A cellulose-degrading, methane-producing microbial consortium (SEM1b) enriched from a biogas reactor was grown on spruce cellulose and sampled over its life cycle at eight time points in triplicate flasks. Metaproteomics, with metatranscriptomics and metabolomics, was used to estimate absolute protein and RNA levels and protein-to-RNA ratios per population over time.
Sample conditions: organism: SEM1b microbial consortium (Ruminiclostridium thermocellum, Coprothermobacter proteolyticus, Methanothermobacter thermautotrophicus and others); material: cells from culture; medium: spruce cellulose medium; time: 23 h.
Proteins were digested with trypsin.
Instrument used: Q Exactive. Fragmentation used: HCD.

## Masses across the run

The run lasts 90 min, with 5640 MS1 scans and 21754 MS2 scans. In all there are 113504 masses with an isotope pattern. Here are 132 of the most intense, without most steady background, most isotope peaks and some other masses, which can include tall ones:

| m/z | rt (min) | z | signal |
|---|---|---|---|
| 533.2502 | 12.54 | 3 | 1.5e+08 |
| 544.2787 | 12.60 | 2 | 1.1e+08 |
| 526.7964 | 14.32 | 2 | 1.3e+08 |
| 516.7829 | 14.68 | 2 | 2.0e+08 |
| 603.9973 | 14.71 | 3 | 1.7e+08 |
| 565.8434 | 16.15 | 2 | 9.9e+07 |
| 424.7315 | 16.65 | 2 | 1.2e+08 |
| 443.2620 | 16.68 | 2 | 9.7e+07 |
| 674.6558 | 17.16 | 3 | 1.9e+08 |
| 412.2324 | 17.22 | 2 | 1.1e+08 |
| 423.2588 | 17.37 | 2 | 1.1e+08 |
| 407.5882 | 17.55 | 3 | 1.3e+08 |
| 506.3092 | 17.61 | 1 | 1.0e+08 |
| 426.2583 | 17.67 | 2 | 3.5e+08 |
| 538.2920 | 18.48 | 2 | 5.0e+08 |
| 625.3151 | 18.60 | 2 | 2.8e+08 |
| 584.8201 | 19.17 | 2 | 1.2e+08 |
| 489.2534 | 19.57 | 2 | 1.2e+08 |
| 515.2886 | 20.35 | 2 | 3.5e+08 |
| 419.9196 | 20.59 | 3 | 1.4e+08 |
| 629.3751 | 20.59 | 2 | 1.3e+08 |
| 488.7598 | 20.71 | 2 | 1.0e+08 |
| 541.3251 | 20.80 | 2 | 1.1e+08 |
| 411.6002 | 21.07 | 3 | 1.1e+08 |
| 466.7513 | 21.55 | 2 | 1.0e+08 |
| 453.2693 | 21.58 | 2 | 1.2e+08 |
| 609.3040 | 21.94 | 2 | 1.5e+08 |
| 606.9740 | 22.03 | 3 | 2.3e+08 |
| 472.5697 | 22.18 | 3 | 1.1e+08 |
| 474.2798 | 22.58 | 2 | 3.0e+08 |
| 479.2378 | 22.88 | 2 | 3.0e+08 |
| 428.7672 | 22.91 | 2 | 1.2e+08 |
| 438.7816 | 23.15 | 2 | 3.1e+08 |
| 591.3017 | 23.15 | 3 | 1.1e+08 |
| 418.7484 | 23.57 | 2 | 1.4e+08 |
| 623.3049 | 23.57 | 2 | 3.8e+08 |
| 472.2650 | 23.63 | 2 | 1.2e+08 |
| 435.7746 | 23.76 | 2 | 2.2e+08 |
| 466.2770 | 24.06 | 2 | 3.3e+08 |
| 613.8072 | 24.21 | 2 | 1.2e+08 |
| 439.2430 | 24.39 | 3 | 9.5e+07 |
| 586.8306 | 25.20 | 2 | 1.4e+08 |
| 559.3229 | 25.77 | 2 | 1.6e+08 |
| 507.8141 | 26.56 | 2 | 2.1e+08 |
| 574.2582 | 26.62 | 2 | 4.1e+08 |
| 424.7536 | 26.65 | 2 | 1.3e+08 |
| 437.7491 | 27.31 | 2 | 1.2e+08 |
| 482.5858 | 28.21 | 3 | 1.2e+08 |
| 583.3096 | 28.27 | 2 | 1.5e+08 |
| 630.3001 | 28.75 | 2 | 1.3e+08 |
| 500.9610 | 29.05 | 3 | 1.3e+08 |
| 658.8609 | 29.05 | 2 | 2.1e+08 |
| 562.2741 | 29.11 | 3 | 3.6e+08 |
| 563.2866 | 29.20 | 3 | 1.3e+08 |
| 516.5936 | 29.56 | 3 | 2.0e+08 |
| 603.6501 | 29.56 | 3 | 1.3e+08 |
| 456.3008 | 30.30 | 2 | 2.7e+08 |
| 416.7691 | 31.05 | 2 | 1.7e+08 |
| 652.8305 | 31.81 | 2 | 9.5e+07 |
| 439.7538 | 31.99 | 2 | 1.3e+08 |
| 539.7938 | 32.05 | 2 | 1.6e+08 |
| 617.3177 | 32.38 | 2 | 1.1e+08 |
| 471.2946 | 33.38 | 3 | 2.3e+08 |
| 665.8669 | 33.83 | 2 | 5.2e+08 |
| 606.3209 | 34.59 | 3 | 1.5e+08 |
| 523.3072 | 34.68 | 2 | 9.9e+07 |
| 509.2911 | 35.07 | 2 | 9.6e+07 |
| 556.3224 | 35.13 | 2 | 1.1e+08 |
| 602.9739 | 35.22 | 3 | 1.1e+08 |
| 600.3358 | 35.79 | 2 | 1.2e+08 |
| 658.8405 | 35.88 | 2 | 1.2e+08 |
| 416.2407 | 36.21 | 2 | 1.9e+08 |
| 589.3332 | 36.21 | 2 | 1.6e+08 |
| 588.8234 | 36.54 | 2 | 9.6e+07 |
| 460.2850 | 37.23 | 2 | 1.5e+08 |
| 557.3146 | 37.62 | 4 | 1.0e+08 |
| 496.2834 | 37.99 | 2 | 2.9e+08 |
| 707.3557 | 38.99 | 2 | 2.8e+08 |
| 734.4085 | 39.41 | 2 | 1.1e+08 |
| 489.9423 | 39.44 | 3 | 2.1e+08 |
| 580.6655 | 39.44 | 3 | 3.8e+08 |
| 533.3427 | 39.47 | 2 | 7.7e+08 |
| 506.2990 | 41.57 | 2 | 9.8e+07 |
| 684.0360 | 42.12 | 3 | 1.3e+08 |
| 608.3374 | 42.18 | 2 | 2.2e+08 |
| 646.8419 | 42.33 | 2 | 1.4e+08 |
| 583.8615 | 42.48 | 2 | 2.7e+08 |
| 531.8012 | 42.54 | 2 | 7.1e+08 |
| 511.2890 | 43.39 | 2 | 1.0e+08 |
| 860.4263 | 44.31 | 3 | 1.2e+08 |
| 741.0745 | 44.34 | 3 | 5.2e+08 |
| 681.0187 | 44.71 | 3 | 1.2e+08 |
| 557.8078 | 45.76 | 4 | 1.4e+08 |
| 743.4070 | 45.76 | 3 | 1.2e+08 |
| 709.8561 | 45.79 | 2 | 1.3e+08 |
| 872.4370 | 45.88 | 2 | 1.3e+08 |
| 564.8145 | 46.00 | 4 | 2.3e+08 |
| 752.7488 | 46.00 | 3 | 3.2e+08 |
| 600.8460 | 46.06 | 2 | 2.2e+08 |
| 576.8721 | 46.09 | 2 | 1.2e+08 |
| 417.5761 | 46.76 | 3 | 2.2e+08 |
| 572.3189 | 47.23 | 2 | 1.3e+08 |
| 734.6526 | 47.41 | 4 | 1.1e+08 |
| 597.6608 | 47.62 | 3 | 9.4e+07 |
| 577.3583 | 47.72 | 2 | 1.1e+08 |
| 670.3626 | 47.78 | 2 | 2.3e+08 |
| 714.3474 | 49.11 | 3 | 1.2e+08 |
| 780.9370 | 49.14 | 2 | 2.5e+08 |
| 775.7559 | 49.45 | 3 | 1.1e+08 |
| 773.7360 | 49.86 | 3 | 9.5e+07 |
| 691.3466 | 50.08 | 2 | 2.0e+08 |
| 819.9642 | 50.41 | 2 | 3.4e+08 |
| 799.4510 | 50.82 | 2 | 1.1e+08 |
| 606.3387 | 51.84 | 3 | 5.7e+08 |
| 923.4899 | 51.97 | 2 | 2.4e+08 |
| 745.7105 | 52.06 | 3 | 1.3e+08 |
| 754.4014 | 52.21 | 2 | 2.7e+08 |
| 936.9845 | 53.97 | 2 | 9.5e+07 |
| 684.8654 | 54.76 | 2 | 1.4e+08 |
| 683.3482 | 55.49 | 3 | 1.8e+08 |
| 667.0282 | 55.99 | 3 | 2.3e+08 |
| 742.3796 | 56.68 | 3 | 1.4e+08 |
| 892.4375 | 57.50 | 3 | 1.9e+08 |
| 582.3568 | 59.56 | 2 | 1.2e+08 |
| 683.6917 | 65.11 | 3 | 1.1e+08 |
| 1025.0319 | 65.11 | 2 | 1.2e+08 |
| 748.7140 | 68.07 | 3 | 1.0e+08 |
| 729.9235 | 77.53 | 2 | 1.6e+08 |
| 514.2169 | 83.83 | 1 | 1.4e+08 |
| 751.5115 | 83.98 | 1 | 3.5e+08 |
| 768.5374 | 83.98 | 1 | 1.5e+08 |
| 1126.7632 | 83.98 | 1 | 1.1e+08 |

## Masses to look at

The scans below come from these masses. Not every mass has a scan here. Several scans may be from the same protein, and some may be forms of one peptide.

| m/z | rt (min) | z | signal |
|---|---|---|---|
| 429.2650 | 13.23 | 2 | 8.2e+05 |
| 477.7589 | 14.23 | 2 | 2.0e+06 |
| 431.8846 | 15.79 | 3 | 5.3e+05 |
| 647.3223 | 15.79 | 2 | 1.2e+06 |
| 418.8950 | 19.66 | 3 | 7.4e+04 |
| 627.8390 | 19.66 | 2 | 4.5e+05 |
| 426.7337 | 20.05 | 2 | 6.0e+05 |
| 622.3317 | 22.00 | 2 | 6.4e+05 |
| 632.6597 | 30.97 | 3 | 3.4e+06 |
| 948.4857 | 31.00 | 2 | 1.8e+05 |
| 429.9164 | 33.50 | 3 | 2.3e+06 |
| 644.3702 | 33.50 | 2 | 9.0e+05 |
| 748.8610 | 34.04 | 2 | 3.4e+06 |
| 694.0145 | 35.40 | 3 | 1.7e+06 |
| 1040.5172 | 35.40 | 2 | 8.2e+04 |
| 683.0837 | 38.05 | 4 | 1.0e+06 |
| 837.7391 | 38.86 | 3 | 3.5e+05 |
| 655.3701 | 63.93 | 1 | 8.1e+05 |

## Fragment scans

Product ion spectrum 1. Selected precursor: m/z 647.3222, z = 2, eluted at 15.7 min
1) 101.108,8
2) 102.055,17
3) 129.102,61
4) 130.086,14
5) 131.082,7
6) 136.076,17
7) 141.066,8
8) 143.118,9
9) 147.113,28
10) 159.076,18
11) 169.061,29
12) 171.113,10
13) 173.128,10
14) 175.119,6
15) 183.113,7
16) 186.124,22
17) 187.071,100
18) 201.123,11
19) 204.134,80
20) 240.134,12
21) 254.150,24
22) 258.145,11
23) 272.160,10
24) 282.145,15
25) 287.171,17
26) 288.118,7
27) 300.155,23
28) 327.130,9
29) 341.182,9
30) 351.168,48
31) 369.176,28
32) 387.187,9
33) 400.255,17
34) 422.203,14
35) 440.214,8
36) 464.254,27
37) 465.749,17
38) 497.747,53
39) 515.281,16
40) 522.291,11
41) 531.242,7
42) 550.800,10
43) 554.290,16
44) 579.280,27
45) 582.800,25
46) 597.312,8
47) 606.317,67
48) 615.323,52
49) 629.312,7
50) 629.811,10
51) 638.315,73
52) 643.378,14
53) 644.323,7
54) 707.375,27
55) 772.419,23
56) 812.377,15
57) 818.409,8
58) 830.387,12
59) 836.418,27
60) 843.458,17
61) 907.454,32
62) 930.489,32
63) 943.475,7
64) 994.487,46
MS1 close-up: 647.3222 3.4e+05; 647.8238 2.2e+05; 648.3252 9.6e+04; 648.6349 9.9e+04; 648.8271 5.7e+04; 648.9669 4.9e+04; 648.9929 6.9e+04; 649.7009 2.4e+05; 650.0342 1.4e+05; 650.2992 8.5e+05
Assignment: EGLSAEKDLM(+15.99)GK (99%)
Source protein: Histidine--tRNA ligase (hisS, A3DF35, Acetivibrio thermocellus)
Matched peaks: 101.108 Imm-K, 102.055 a1+, 129.102 y1-H2O+, 130.086 y1-NH3+, 143.118 GL-CO internal, 147.113 y1+, 159.076 a2+, 169.061 b2-H2O+, 171.113 GL internal, 173.128 LS-CO internal, 183.113 LS-H2O internal, 186.124 y2-H2O+, 187.071 b2+, 201.123 LS internal, 204.134 y2+, 240.134 EK-H2O internal, 258.145 EK internal, 272.160 a3+, 282.145 b3-H2O+, 287.171 y3-CH4SO+, 288.118 SAE internal, 300.155 b3+, 351.168 y3+, 369.176 b4-H2O+, 387.187 b4+, 400.255 y4-CH4SO+, 440.214 b5-H2O+, 464.254 y4+, 465.749 y9-CH4SO++, 497.747 y9++, 515.281 y5-CH4SO+, 522.291 y10-CH4SO++, 550.800 y11-CH4SO++, 554.290 y10++, 579.280 y5+, 582.800 y11++, 615.323 precursor-CH4SO++, 638.315 precursor-H2O++, 643.378 y6-CH4SO+, 707.375 y6+, 772.419 y7-CH4SO+, 812.377 b8-H2O+, 818.409 y7-H2O+, 830.387 b8+, 836.418 y7+, 843.458 y8-CH4SO+, 907.454 y8+, 930.489 y9-CH4SO+, 943.475 b9+, 994.487 y9+

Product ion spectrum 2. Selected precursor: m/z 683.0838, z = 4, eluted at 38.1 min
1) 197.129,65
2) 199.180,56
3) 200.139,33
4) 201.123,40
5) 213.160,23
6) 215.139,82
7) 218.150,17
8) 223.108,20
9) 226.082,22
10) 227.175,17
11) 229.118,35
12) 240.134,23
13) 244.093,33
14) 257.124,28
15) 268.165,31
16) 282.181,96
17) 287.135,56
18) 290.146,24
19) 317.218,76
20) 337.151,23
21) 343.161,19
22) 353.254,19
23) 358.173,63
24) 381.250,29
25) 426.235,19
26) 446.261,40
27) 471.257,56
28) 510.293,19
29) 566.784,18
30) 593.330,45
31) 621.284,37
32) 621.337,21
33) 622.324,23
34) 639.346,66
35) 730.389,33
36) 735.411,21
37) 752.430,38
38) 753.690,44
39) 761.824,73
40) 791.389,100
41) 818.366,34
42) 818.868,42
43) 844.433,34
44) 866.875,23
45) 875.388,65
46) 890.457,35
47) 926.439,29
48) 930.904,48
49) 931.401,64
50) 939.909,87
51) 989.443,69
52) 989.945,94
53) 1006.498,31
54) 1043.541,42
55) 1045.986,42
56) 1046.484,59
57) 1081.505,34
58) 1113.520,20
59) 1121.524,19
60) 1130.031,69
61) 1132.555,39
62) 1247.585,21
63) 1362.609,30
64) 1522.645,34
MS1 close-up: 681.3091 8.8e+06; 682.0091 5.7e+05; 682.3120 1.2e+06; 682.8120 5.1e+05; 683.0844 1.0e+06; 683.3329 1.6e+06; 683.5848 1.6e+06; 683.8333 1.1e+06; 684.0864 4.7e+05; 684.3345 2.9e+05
Assignment: ITANAPALVENLC(+57.02)DDC(+57.02)KNHFEGLK (99%)
Source protein: Histidine--tRNA ligase (hisS, A3DF35, Acetivibrio thermocellus)
Matched peaks: 197.129 b2-H2O+, 201.123 VE-CO internal, 213.160 LV internal, 215.139 b2+, 226.082 EN-H2O internal, 229.118 VE internal, 240.134 APA internal, 244.093 EN internal, 257.124 ANA internal, 268.165 b3-H2O+, 282.181 PAL internal, 287.135 TAN internal, 317.218 y3+, 343.161 VEN internal, 358.173 TANA internal, 381.250 PALV internal, 446.261 y4+, 471.257 b5+, 510.293 PALVE internal, 566.784 y9++, 593.330 y5+, 621.337 b7-H2O+, 622.324 b7-NH3+, 639.346 b7+, 730.389 y6+, 735.411 b8-NH3+, 752.430 b8+, 753.690 y19+++, 761.824 y12++, 818.366 y13++, 818.868 y13++ isotope, 844.433 y7+, 866.875 y14-NH3++, 875.388 y14++, 930.904 y15-H2O++, 931.401 y15-NH3++, 939.909 y15++, 989.443 y16++, 989.945 y16++ isotope, 1045.986 y17++, 1046.484 y17++ isotope, 1081.505 y18++, 1121.524 y19-NH3++, 1130.031 y19++, 1132.555 y9+, 1247.585 y10+, 1362.609 y11+, 1522.645 y12+

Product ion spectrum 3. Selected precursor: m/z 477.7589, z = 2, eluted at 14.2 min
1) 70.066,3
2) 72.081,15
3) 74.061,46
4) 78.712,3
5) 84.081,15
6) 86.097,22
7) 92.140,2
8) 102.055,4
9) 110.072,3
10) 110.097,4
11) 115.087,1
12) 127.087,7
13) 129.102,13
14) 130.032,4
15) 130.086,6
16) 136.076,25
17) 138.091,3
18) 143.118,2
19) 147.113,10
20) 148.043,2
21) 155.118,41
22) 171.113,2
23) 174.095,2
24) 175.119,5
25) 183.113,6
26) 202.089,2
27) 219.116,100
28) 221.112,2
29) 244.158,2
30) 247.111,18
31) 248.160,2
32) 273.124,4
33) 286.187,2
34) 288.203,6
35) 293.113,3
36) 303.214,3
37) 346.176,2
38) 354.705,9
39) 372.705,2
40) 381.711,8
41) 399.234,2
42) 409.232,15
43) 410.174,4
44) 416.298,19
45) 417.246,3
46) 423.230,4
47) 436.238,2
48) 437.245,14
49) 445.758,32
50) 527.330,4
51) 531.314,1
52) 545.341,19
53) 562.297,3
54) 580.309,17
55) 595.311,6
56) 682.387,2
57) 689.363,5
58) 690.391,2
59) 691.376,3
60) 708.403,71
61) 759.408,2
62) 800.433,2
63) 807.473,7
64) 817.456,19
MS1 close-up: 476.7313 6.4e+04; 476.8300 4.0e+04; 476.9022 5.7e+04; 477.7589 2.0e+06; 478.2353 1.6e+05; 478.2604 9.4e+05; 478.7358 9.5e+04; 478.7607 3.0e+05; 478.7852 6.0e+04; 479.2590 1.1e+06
Assignment: M(+15.99)VYELRK (99%)
Source protein: Histidine--tRNA ligase (hisS, A3DF35, Acetivibrio thermocellus)
Matched peaks: 72.081 Imm-V, 84.081 Imm-K-NH3, 86.097 Imm-L/I, 102.055 Imm-E, 129.102 y1-H2O+, 130.086 y1-NH3+, 136.076 Imm-Y, 147.113 y1+, 183.113 b2-CH4SO+, 219.116 a2+, 247.111 b2+, 286.187 y2-NH3+, 293.113 YE internal, 303.214 y2+, 346.176 b3-CH4SO+, 354.705 y5++, 399.234 ELR internal, 410.174 b3+, 416.298 y3+, 445.758 precursor-CH4SO++, 527.330 y4-H2O+, 545.341 y4+, 562.297 YELR internal, 690.391 y5-H2O+, 691.376 y5-NH3+, 708.403 y5+, 807.473 y6+

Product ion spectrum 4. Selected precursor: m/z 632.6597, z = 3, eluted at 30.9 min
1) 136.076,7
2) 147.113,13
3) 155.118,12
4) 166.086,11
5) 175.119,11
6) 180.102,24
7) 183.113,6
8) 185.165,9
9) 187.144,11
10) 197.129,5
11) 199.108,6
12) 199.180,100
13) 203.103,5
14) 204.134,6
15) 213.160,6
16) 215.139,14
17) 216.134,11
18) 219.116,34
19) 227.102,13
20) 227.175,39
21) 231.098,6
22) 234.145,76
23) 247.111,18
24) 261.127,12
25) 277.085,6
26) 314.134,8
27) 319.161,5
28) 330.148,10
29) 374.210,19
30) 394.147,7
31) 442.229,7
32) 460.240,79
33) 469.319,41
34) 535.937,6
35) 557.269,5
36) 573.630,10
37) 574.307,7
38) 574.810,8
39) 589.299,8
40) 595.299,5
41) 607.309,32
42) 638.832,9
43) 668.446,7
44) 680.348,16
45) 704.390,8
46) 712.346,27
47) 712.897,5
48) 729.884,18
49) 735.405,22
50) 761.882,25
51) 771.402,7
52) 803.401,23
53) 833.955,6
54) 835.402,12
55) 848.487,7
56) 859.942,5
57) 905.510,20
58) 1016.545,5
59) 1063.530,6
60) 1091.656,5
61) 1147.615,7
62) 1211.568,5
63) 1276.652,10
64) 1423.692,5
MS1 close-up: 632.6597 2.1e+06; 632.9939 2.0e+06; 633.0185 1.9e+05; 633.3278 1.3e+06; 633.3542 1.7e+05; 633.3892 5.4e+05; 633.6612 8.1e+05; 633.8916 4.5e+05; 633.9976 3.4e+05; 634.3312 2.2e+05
Assignment: LLM(+15.99)VM(+15.99)ENQGIKFPESK (99%)
Source protein: Histidine--tRNA ligase (hisS, A3DF35, Acetivibrio thermocellus)
Matched peaks: 147.113 y1+, 199.108 PE-CO internal, 199.180 a2+, 216.134 y2-H2O+, 219.116 M(+15.99)V-CO internal, 227.102 PE internal, 227.175 b2+, 234.145 y2+, 247.111 M(+15.99)V internal, 261.127 LM(+15.99) internal, 277.085 M(+15.99)E internal, 314.134 PES internal, 374.210 b3+, 394.147 M(+15.99)VM(+15.99) internal, 442.229 y4-H2O+, 460.240 y4+, 557.269 y14+++, 574.307 y10++, 574.810 y10++ isotope, 589.299 y5-H2O+, 607.309 y5+, 638.832 y11++, 680.348 y12-CH4SO++, 712.346 y12++, 729.884 y13-CH4SO++, 735.405 y6+, 761.882 y13++, 803.401 y14-CH4SO++, 835.402 y14++, 848.487 y7+, 905.510 y8+, 1016.545 y9-NH3+, 1147.615 y10+, 1276.652 y11+, 1423.692 y12+

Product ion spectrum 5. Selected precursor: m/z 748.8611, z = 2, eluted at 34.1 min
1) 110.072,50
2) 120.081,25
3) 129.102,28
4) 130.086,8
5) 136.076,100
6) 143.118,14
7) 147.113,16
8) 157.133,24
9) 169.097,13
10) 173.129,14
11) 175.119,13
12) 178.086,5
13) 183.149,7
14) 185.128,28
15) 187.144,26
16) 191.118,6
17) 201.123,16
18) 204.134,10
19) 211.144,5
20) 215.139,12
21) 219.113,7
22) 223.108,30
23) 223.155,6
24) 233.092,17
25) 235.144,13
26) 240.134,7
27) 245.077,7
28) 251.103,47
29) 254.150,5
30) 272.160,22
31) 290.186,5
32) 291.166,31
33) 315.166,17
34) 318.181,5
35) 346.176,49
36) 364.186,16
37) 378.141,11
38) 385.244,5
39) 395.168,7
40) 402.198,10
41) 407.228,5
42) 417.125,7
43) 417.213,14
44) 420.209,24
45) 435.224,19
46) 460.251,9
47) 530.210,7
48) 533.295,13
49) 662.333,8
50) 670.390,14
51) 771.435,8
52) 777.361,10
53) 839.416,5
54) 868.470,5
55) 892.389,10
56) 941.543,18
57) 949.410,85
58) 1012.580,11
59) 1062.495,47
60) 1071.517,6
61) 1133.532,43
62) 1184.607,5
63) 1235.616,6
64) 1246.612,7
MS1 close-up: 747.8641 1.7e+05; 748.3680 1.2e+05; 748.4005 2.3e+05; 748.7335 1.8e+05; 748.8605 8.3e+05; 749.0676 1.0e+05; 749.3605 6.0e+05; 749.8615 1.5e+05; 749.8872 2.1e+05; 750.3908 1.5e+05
Assignment: YSIALGDDEIESGK (99%)
Source protein: Histidine--tRNA ligase (hisS, A3DF35, Acetivibrio thermocellus)
Matched peaks: 129.102 y1-H2O+, 130.086 y1-NH3+, 136.076 Imm-Y, 147.113 y1+, 157.133 IA-CO internal, 173.129 SI-CO internal, 185.128 IA internal, 201.123 SI internal, 204.134 y2+, 223.108 a2+, 233.092 b2-H2O+, 245.077 DE internal, 251.103 b2+, 254.150 SIA-H2O internal, 272.160 SIA internal, 291.166 y3+, 346.176 b3-H2O+, 364.186 b3+, 385.244 SIAL internal, 402.198 y4-H2O+, 407.228 a4+, 417.125 GDDE internal, 417.213 b4-H2O+, 420.209 y4+, 435.224 b4+, 533.295 y5+, 662.333 y6+, 777.361 y7+, 892.389 y8+, 949.410 y9+, 1062.495 y10+, 1133.532 y11+, 1246.612 y12+

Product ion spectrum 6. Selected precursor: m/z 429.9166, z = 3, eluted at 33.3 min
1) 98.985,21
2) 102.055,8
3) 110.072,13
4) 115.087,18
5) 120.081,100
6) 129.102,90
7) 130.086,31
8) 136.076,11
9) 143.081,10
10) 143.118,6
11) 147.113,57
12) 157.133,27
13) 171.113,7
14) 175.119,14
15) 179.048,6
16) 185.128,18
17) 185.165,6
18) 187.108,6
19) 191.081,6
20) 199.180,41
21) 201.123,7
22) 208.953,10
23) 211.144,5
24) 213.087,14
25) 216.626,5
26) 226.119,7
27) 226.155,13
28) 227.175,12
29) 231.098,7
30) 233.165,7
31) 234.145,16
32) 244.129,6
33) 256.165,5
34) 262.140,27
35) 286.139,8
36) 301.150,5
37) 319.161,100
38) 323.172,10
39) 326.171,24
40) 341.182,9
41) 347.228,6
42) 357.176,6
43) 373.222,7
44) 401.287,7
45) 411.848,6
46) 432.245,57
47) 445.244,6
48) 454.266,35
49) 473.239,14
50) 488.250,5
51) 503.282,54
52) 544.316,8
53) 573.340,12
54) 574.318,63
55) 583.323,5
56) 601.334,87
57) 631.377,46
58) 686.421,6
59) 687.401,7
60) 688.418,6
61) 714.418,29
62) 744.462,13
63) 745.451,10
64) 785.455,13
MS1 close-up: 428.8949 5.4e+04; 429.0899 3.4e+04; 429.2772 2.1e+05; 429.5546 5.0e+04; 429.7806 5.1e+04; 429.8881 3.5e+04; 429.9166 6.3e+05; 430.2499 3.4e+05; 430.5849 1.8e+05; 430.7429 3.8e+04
Assignment: KPDIFIAAIGDK (99%)
Source protein: Histidine--tRNA ligase (hisS, A3DF35, Acetivibrio thermocellus)
Matched peaks: 115.087 AA-CO internal, 120.081 Imm-F, 129.102 y1-H2O+, 130.086 y1-NH3+, 143.081 AA internal, 143.118 IG-CO internal, 147.113 y1+, 157.133 IA-CO internal, 171.113 IG internal, 185.128 IA internal, 213.087 PD internal, 216.626 y4++, 226.155 b2+, 244.129 y2-H2O+, 256.165 IAA internal, 262.140 y2+, 286.139 IGD internal, 301.150 y3-H2O+, 319.161 y3+, 323.172 b3-H2O+, 326.171 PDI internal, 341.182 b3+, 357.176 AIGD internal, 432.245 y4+, 454.266 b4+, 473.239 PDIF internal, 503.282 y5+, 573.340 a5+, 574.318 y6+, 583.323 b5-H2O+, 601.334 b5+, 686.421 a6+, 687.401 y7+, 714.418 b6+, 785.455 b7+

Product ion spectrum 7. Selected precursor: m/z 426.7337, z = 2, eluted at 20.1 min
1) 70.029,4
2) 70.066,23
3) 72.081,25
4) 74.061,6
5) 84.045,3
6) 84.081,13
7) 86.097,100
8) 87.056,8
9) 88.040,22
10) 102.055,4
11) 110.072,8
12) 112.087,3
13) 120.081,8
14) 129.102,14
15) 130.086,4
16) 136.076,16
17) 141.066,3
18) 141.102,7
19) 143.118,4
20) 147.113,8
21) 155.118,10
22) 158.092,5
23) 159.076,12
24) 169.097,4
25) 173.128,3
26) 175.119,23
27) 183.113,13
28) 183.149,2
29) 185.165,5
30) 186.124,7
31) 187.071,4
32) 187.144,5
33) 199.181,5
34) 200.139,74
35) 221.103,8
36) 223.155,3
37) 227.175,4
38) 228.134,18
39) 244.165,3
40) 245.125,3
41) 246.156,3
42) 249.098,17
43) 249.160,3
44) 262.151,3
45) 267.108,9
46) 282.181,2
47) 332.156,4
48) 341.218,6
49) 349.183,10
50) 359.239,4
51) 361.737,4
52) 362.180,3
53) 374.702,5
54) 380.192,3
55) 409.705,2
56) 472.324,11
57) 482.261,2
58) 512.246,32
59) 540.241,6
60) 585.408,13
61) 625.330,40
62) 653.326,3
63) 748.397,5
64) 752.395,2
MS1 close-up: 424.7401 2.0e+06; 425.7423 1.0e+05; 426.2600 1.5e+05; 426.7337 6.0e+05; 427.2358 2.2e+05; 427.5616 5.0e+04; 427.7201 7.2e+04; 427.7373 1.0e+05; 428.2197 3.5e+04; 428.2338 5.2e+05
Assignment: NLLYSSR (99%)
Source protein: Adenylosuccinate lyase (purB, B5Y8W3, Coprothermobacter proteolyticus)
Matched peaks: 86.097 Imm-L/I, 87.056 a1+, 112.087 Imm-R-NH3, 136.076 Imm-Y, 158.092 y1-NH3+, 175.119 y1+, 199.181 LL-CO internal, 200.139 a2+, 227.175 LL internal, 228.134 b2+, 245.125 y2-NH3+, 262.151 y2+, 332.156 y3-NH3+, 341.218 b3+, 349.183 y3+, 512.246 y4+, 625.330 y5+

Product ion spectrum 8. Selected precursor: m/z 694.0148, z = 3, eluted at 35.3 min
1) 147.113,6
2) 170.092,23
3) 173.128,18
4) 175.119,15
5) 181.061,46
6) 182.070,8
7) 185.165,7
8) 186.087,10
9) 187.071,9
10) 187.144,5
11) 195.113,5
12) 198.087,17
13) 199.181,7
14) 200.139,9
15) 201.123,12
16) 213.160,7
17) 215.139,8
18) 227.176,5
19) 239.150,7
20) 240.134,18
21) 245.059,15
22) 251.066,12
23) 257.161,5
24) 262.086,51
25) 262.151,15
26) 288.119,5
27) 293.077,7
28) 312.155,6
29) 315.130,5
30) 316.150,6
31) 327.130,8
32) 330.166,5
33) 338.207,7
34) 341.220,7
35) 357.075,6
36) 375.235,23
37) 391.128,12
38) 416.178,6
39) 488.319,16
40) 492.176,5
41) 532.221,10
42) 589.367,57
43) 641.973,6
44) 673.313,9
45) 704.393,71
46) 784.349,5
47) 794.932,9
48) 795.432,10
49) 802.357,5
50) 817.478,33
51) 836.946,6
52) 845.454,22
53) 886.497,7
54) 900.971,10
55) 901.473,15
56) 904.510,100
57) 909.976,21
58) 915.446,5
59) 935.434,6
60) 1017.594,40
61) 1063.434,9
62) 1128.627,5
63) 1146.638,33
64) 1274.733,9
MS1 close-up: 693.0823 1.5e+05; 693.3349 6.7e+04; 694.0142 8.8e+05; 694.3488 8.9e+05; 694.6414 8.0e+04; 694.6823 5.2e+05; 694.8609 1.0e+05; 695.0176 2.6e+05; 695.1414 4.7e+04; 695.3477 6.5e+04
Assignment: NM(+15.99)ETGEQKEISLDTLISR (99%)
Source protein: Histidine--tRNA ligase (hisS, A3DF35, Acetivibrio thermocellus)
Matched peaks: 173.128 IS-CO internal, 175.119 y1+, 187.071 GE internal, 187.144 TL-CO internal, 198.087 b2-CH4SO+, 199.181 LI-CO internal, 201.123 IS internal, 215.139 TL internal, 227.176 LI internal, 245.059 b2-NH3+, 257.161 QK internal, 262.086 b2+, 262.151 y2+, 288.119 ETG internal, 312.155 EIS-H2O internal, 315.130 GEQ internal, 316.150 SLD internal, 327.130 b3-CH4SO+, 330.166 EIS internal, 375.235 y3+, 391.128 b3+, 416.178 TGEQ internal, 488.319 y4+, 492.176 b4+, 532.221 b9++, 589.367 y5+, 704.393 y6+, 794.932 y14++, 795.432 y14++ isotope, 817.478 y7+, 836.946 y15-NH3++, 845.454 y15++, 886.497 y8-H2O+, 900.971 y16-H2O++, 901.473 y16-H2O++ isotope, 904.510 y8+, 909.976 y16++, 1017.594 y9+, 1063.434 b9+, 1128.627 y10-H2O+, 1146.638 y10+, 1274.733 y11+

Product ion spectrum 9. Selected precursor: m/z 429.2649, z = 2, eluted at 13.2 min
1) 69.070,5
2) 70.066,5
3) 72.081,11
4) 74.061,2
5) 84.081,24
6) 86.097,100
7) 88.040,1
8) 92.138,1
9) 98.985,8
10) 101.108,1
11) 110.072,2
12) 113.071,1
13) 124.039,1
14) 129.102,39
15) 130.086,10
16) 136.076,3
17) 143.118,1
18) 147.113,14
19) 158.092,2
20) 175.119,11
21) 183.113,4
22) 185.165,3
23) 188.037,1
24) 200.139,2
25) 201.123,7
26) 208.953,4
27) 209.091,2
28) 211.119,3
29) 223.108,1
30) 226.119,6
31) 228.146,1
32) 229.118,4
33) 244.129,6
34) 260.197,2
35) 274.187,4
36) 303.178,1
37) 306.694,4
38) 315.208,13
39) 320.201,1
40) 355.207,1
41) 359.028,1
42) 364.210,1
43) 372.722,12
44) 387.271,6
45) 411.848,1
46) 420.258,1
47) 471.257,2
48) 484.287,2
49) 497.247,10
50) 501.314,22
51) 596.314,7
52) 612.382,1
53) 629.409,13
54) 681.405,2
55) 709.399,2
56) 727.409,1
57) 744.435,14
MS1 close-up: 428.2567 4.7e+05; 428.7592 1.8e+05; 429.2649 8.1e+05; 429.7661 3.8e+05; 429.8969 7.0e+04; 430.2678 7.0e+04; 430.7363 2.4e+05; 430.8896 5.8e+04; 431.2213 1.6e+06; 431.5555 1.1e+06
Assignment: IDKNIVR (99%)
Source protein: Histidine--tRNA ligase (hisS, A3DF35, Acetivibrio thermocellus)
Matched peaks: 72.081 Imm-V, 84.081 Imm-K-NH3, 86.097 Imm-L/I, 88.040 Imm-D, 101.108 Imm-K, 158.092 y1-NH3+, 175.119 y1+, 201.123 a2+, 229.118 b2+, 244.129 DK internal, 274.187 y2+, 306.694 y5-NH3++, 315.208 y5++, 364.210 y6-NH3++, 372.722 y6++, 387.271 y3+, 420.258 precursor-H2O++, 471.257 b4+, 484.287 y4-NH3+, 501.314 y4+, 612.382 y5-NH3+, 629.409 y5+, 727.409 y6-NH3+, 744.435 y6+

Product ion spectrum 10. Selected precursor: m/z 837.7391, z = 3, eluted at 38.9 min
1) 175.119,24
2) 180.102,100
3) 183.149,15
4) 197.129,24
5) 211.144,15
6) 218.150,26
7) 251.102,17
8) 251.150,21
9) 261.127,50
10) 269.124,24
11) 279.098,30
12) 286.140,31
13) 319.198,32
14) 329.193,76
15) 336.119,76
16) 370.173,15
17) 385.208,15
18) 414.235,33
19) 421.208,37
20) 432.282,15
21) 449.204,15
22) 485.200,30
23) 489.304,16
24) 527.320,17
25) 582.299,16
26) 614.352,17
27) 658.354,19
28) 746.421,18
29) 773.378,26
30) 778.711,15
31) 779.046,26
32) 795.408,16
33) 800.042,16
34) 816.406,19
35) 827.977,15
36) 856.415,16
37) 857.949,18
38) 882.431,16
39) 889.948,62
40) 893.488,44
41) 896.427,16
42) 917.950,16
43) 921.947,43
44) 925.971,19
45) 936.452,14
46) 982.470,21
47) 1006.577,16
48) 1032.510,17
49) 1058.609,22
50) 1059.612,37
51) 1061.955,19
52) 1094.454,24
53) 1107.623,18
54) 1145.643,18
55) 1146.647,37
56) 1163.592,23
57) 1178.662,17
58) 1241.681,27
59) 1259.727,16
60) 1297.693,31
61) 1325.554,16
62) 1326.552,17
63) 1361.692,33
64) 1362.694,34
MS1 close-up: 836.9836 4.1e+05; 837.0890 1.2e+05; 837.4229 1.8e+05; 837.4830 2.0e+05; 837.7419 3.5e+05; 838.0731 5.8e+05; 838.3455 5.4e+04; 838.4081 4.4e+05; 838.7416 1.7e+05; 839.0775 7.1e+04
Assignment: YDGLVEAC(+57.02)GGKPTPGIGFAM(+15.99)GLER (90%)
Source protein: Histidine--tRNA ligase (hisS, A3DF35, Acetivibrio thermocellus)
Matched peaks: 175.119 y1+, 251.102 a2+, 279.098 b2+, 336.119 b3+, 421.208 a4+, 449.204 b4+, 582.299 y11++, 816.406 precursor-CH4SO+++, 882.431 y17++, 896.427 y8+, 917.950 y18++, 982.470 y19++, 1163.592 y11+, 1297.693 y13-CH4SO+, 1361.692 y13+, 1362.694 y13+ isotope
Further peaks fit a co-eluting peptide: HLKGEETSTNSM(+15.99)ATIFAWTGALK (3+, m/z 837.09): 251.150 b2+, 489.304 y5+, 746.421 y7+, 893.488 y8+, 1006.577 y9+, 1107.623 y10+, 1178.662 y11+

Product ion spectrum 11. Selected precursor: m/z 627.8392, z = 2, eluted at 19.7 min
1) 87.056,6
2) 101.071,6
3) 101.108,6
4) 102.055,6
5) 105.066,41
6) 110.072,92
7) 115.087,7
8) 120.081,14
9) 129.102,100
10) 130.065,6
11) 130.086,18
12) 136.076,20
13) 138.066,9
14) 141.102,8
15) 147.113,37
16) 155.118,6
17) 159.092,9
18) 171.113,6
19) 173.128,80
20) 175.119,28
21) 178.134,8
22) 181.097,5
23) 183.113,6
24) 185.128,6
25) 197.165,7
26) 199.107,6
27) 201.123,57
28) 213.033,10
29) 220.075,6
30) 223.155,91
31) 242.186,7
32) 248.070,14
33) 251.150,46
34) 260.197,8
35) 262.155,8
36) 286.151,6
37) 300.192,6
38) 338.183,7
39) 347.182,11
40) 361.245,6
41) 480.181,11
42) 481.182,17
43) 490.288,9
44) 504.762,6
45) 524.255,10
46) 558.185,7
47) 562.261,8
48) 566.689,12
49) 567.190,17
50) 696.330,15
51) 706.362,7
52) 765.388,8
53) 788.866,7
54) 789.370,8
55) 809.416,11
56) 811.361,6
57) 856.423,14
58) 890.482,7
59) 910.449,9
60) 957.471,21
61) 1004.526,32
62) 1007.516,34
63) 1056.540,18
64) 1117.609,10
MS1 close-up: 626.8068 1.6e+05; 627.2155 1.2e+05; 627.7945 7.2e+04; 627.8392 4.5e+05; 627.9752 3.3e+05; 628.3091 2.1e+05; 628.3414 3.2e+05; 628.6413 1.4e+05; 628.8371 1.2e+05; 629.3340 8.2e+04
Assignment: HINALTDETIK (99%)
Source protein: Adenylosuccinate lyase (purB, B5Y8W3, Coprothermobacter proteolyticus)
Matched peaks: 87.056 Imm-N, 101.108 Imm-K, 102.055 Imm-E, 110.072 Imm-H, 129.102 y1-H2O+, 130.086 y1-NH3+, 147.113 y1+, 223.155 a2+, 242.186 y2-H2O+, 251.150 b2+, 260.197 y2+, 347.182 b3-H2O+, 361.245 y3+, 490.288 y4+, 706.362 y6+, 765.388 b7+, 890.482 y8+, 1004.526 y9+, 1117.609 y10+

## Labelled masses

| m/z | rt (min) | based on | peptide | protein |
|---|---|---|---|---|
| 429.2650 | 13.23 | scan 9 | IDKNIVR | hisS |
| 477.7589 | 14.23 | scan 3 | M(+15.99)VYELRK | hisS |
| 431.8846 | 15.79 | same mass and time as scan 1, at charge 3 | EGLSAEKDLM(+15.99)GK | hisS |
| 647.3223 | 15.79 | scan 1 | EGLSAEKDLM(+15.99)GK | hisS |
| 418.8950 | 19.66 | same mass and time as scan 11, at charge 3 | HINALTDETIK | purB |
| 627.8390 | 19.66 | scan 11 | HINALTDETIK | purB |
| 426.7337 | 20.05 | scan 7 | NLLYSSR | purB |
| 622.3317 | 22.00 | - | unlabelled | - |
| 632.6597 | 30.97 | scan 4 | LLM(+15.99)VM(+15.99)ENQGIKFPESK | hisS |
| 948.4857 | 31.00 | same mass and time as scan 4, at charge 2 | LLM(+15.99)VM(+15.99)ENQGIKFPESK | hisS |
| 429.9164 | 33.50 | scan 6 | KPDIFIAAIGDK | hisS |
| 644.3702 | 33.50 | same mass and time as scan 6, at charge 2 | KPDIFIAAIGDK | hisS |
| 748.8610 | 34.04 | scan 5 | YSIALGDDEIESGK | hisS |
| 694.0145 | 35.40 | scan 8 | NM(+15.99)ETGEQKEISLDTLISR | hisS |
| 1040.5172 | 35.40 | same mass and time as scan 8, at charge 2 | NM(+15.99)ETGEQKEISLDTLISR | hisS |
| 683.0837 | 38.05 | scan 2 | ITANAPALVENLC(+57.02)DDC(+57.02)KNHFEGLK | hisS |
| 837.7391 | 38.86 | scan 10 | YDGLVEAC(+57.02)GGKPTPGIGFAM(+15.99)GLER | hisS |
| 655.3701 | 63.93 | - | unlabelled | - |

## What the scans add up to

- Scans 1, 2, 3, 4, 5, 6, 8, 9 and 10: 9 peptides of Histidine--tRNA ligase (hisS, A3DF35, Acetivibrio thermocellus). These scans cover residues 216-239, 251-257, 286-337, 345-363, 379-392 and 397-414 of its 417 residues.
- Scans 7 and 11: 2 peptides of Adenylosuccinate lyase (purB, B5Y8W3, Coprothermobacter proteolyticus). These scans cover residues 115-125 and 352-358 of its 432 residues.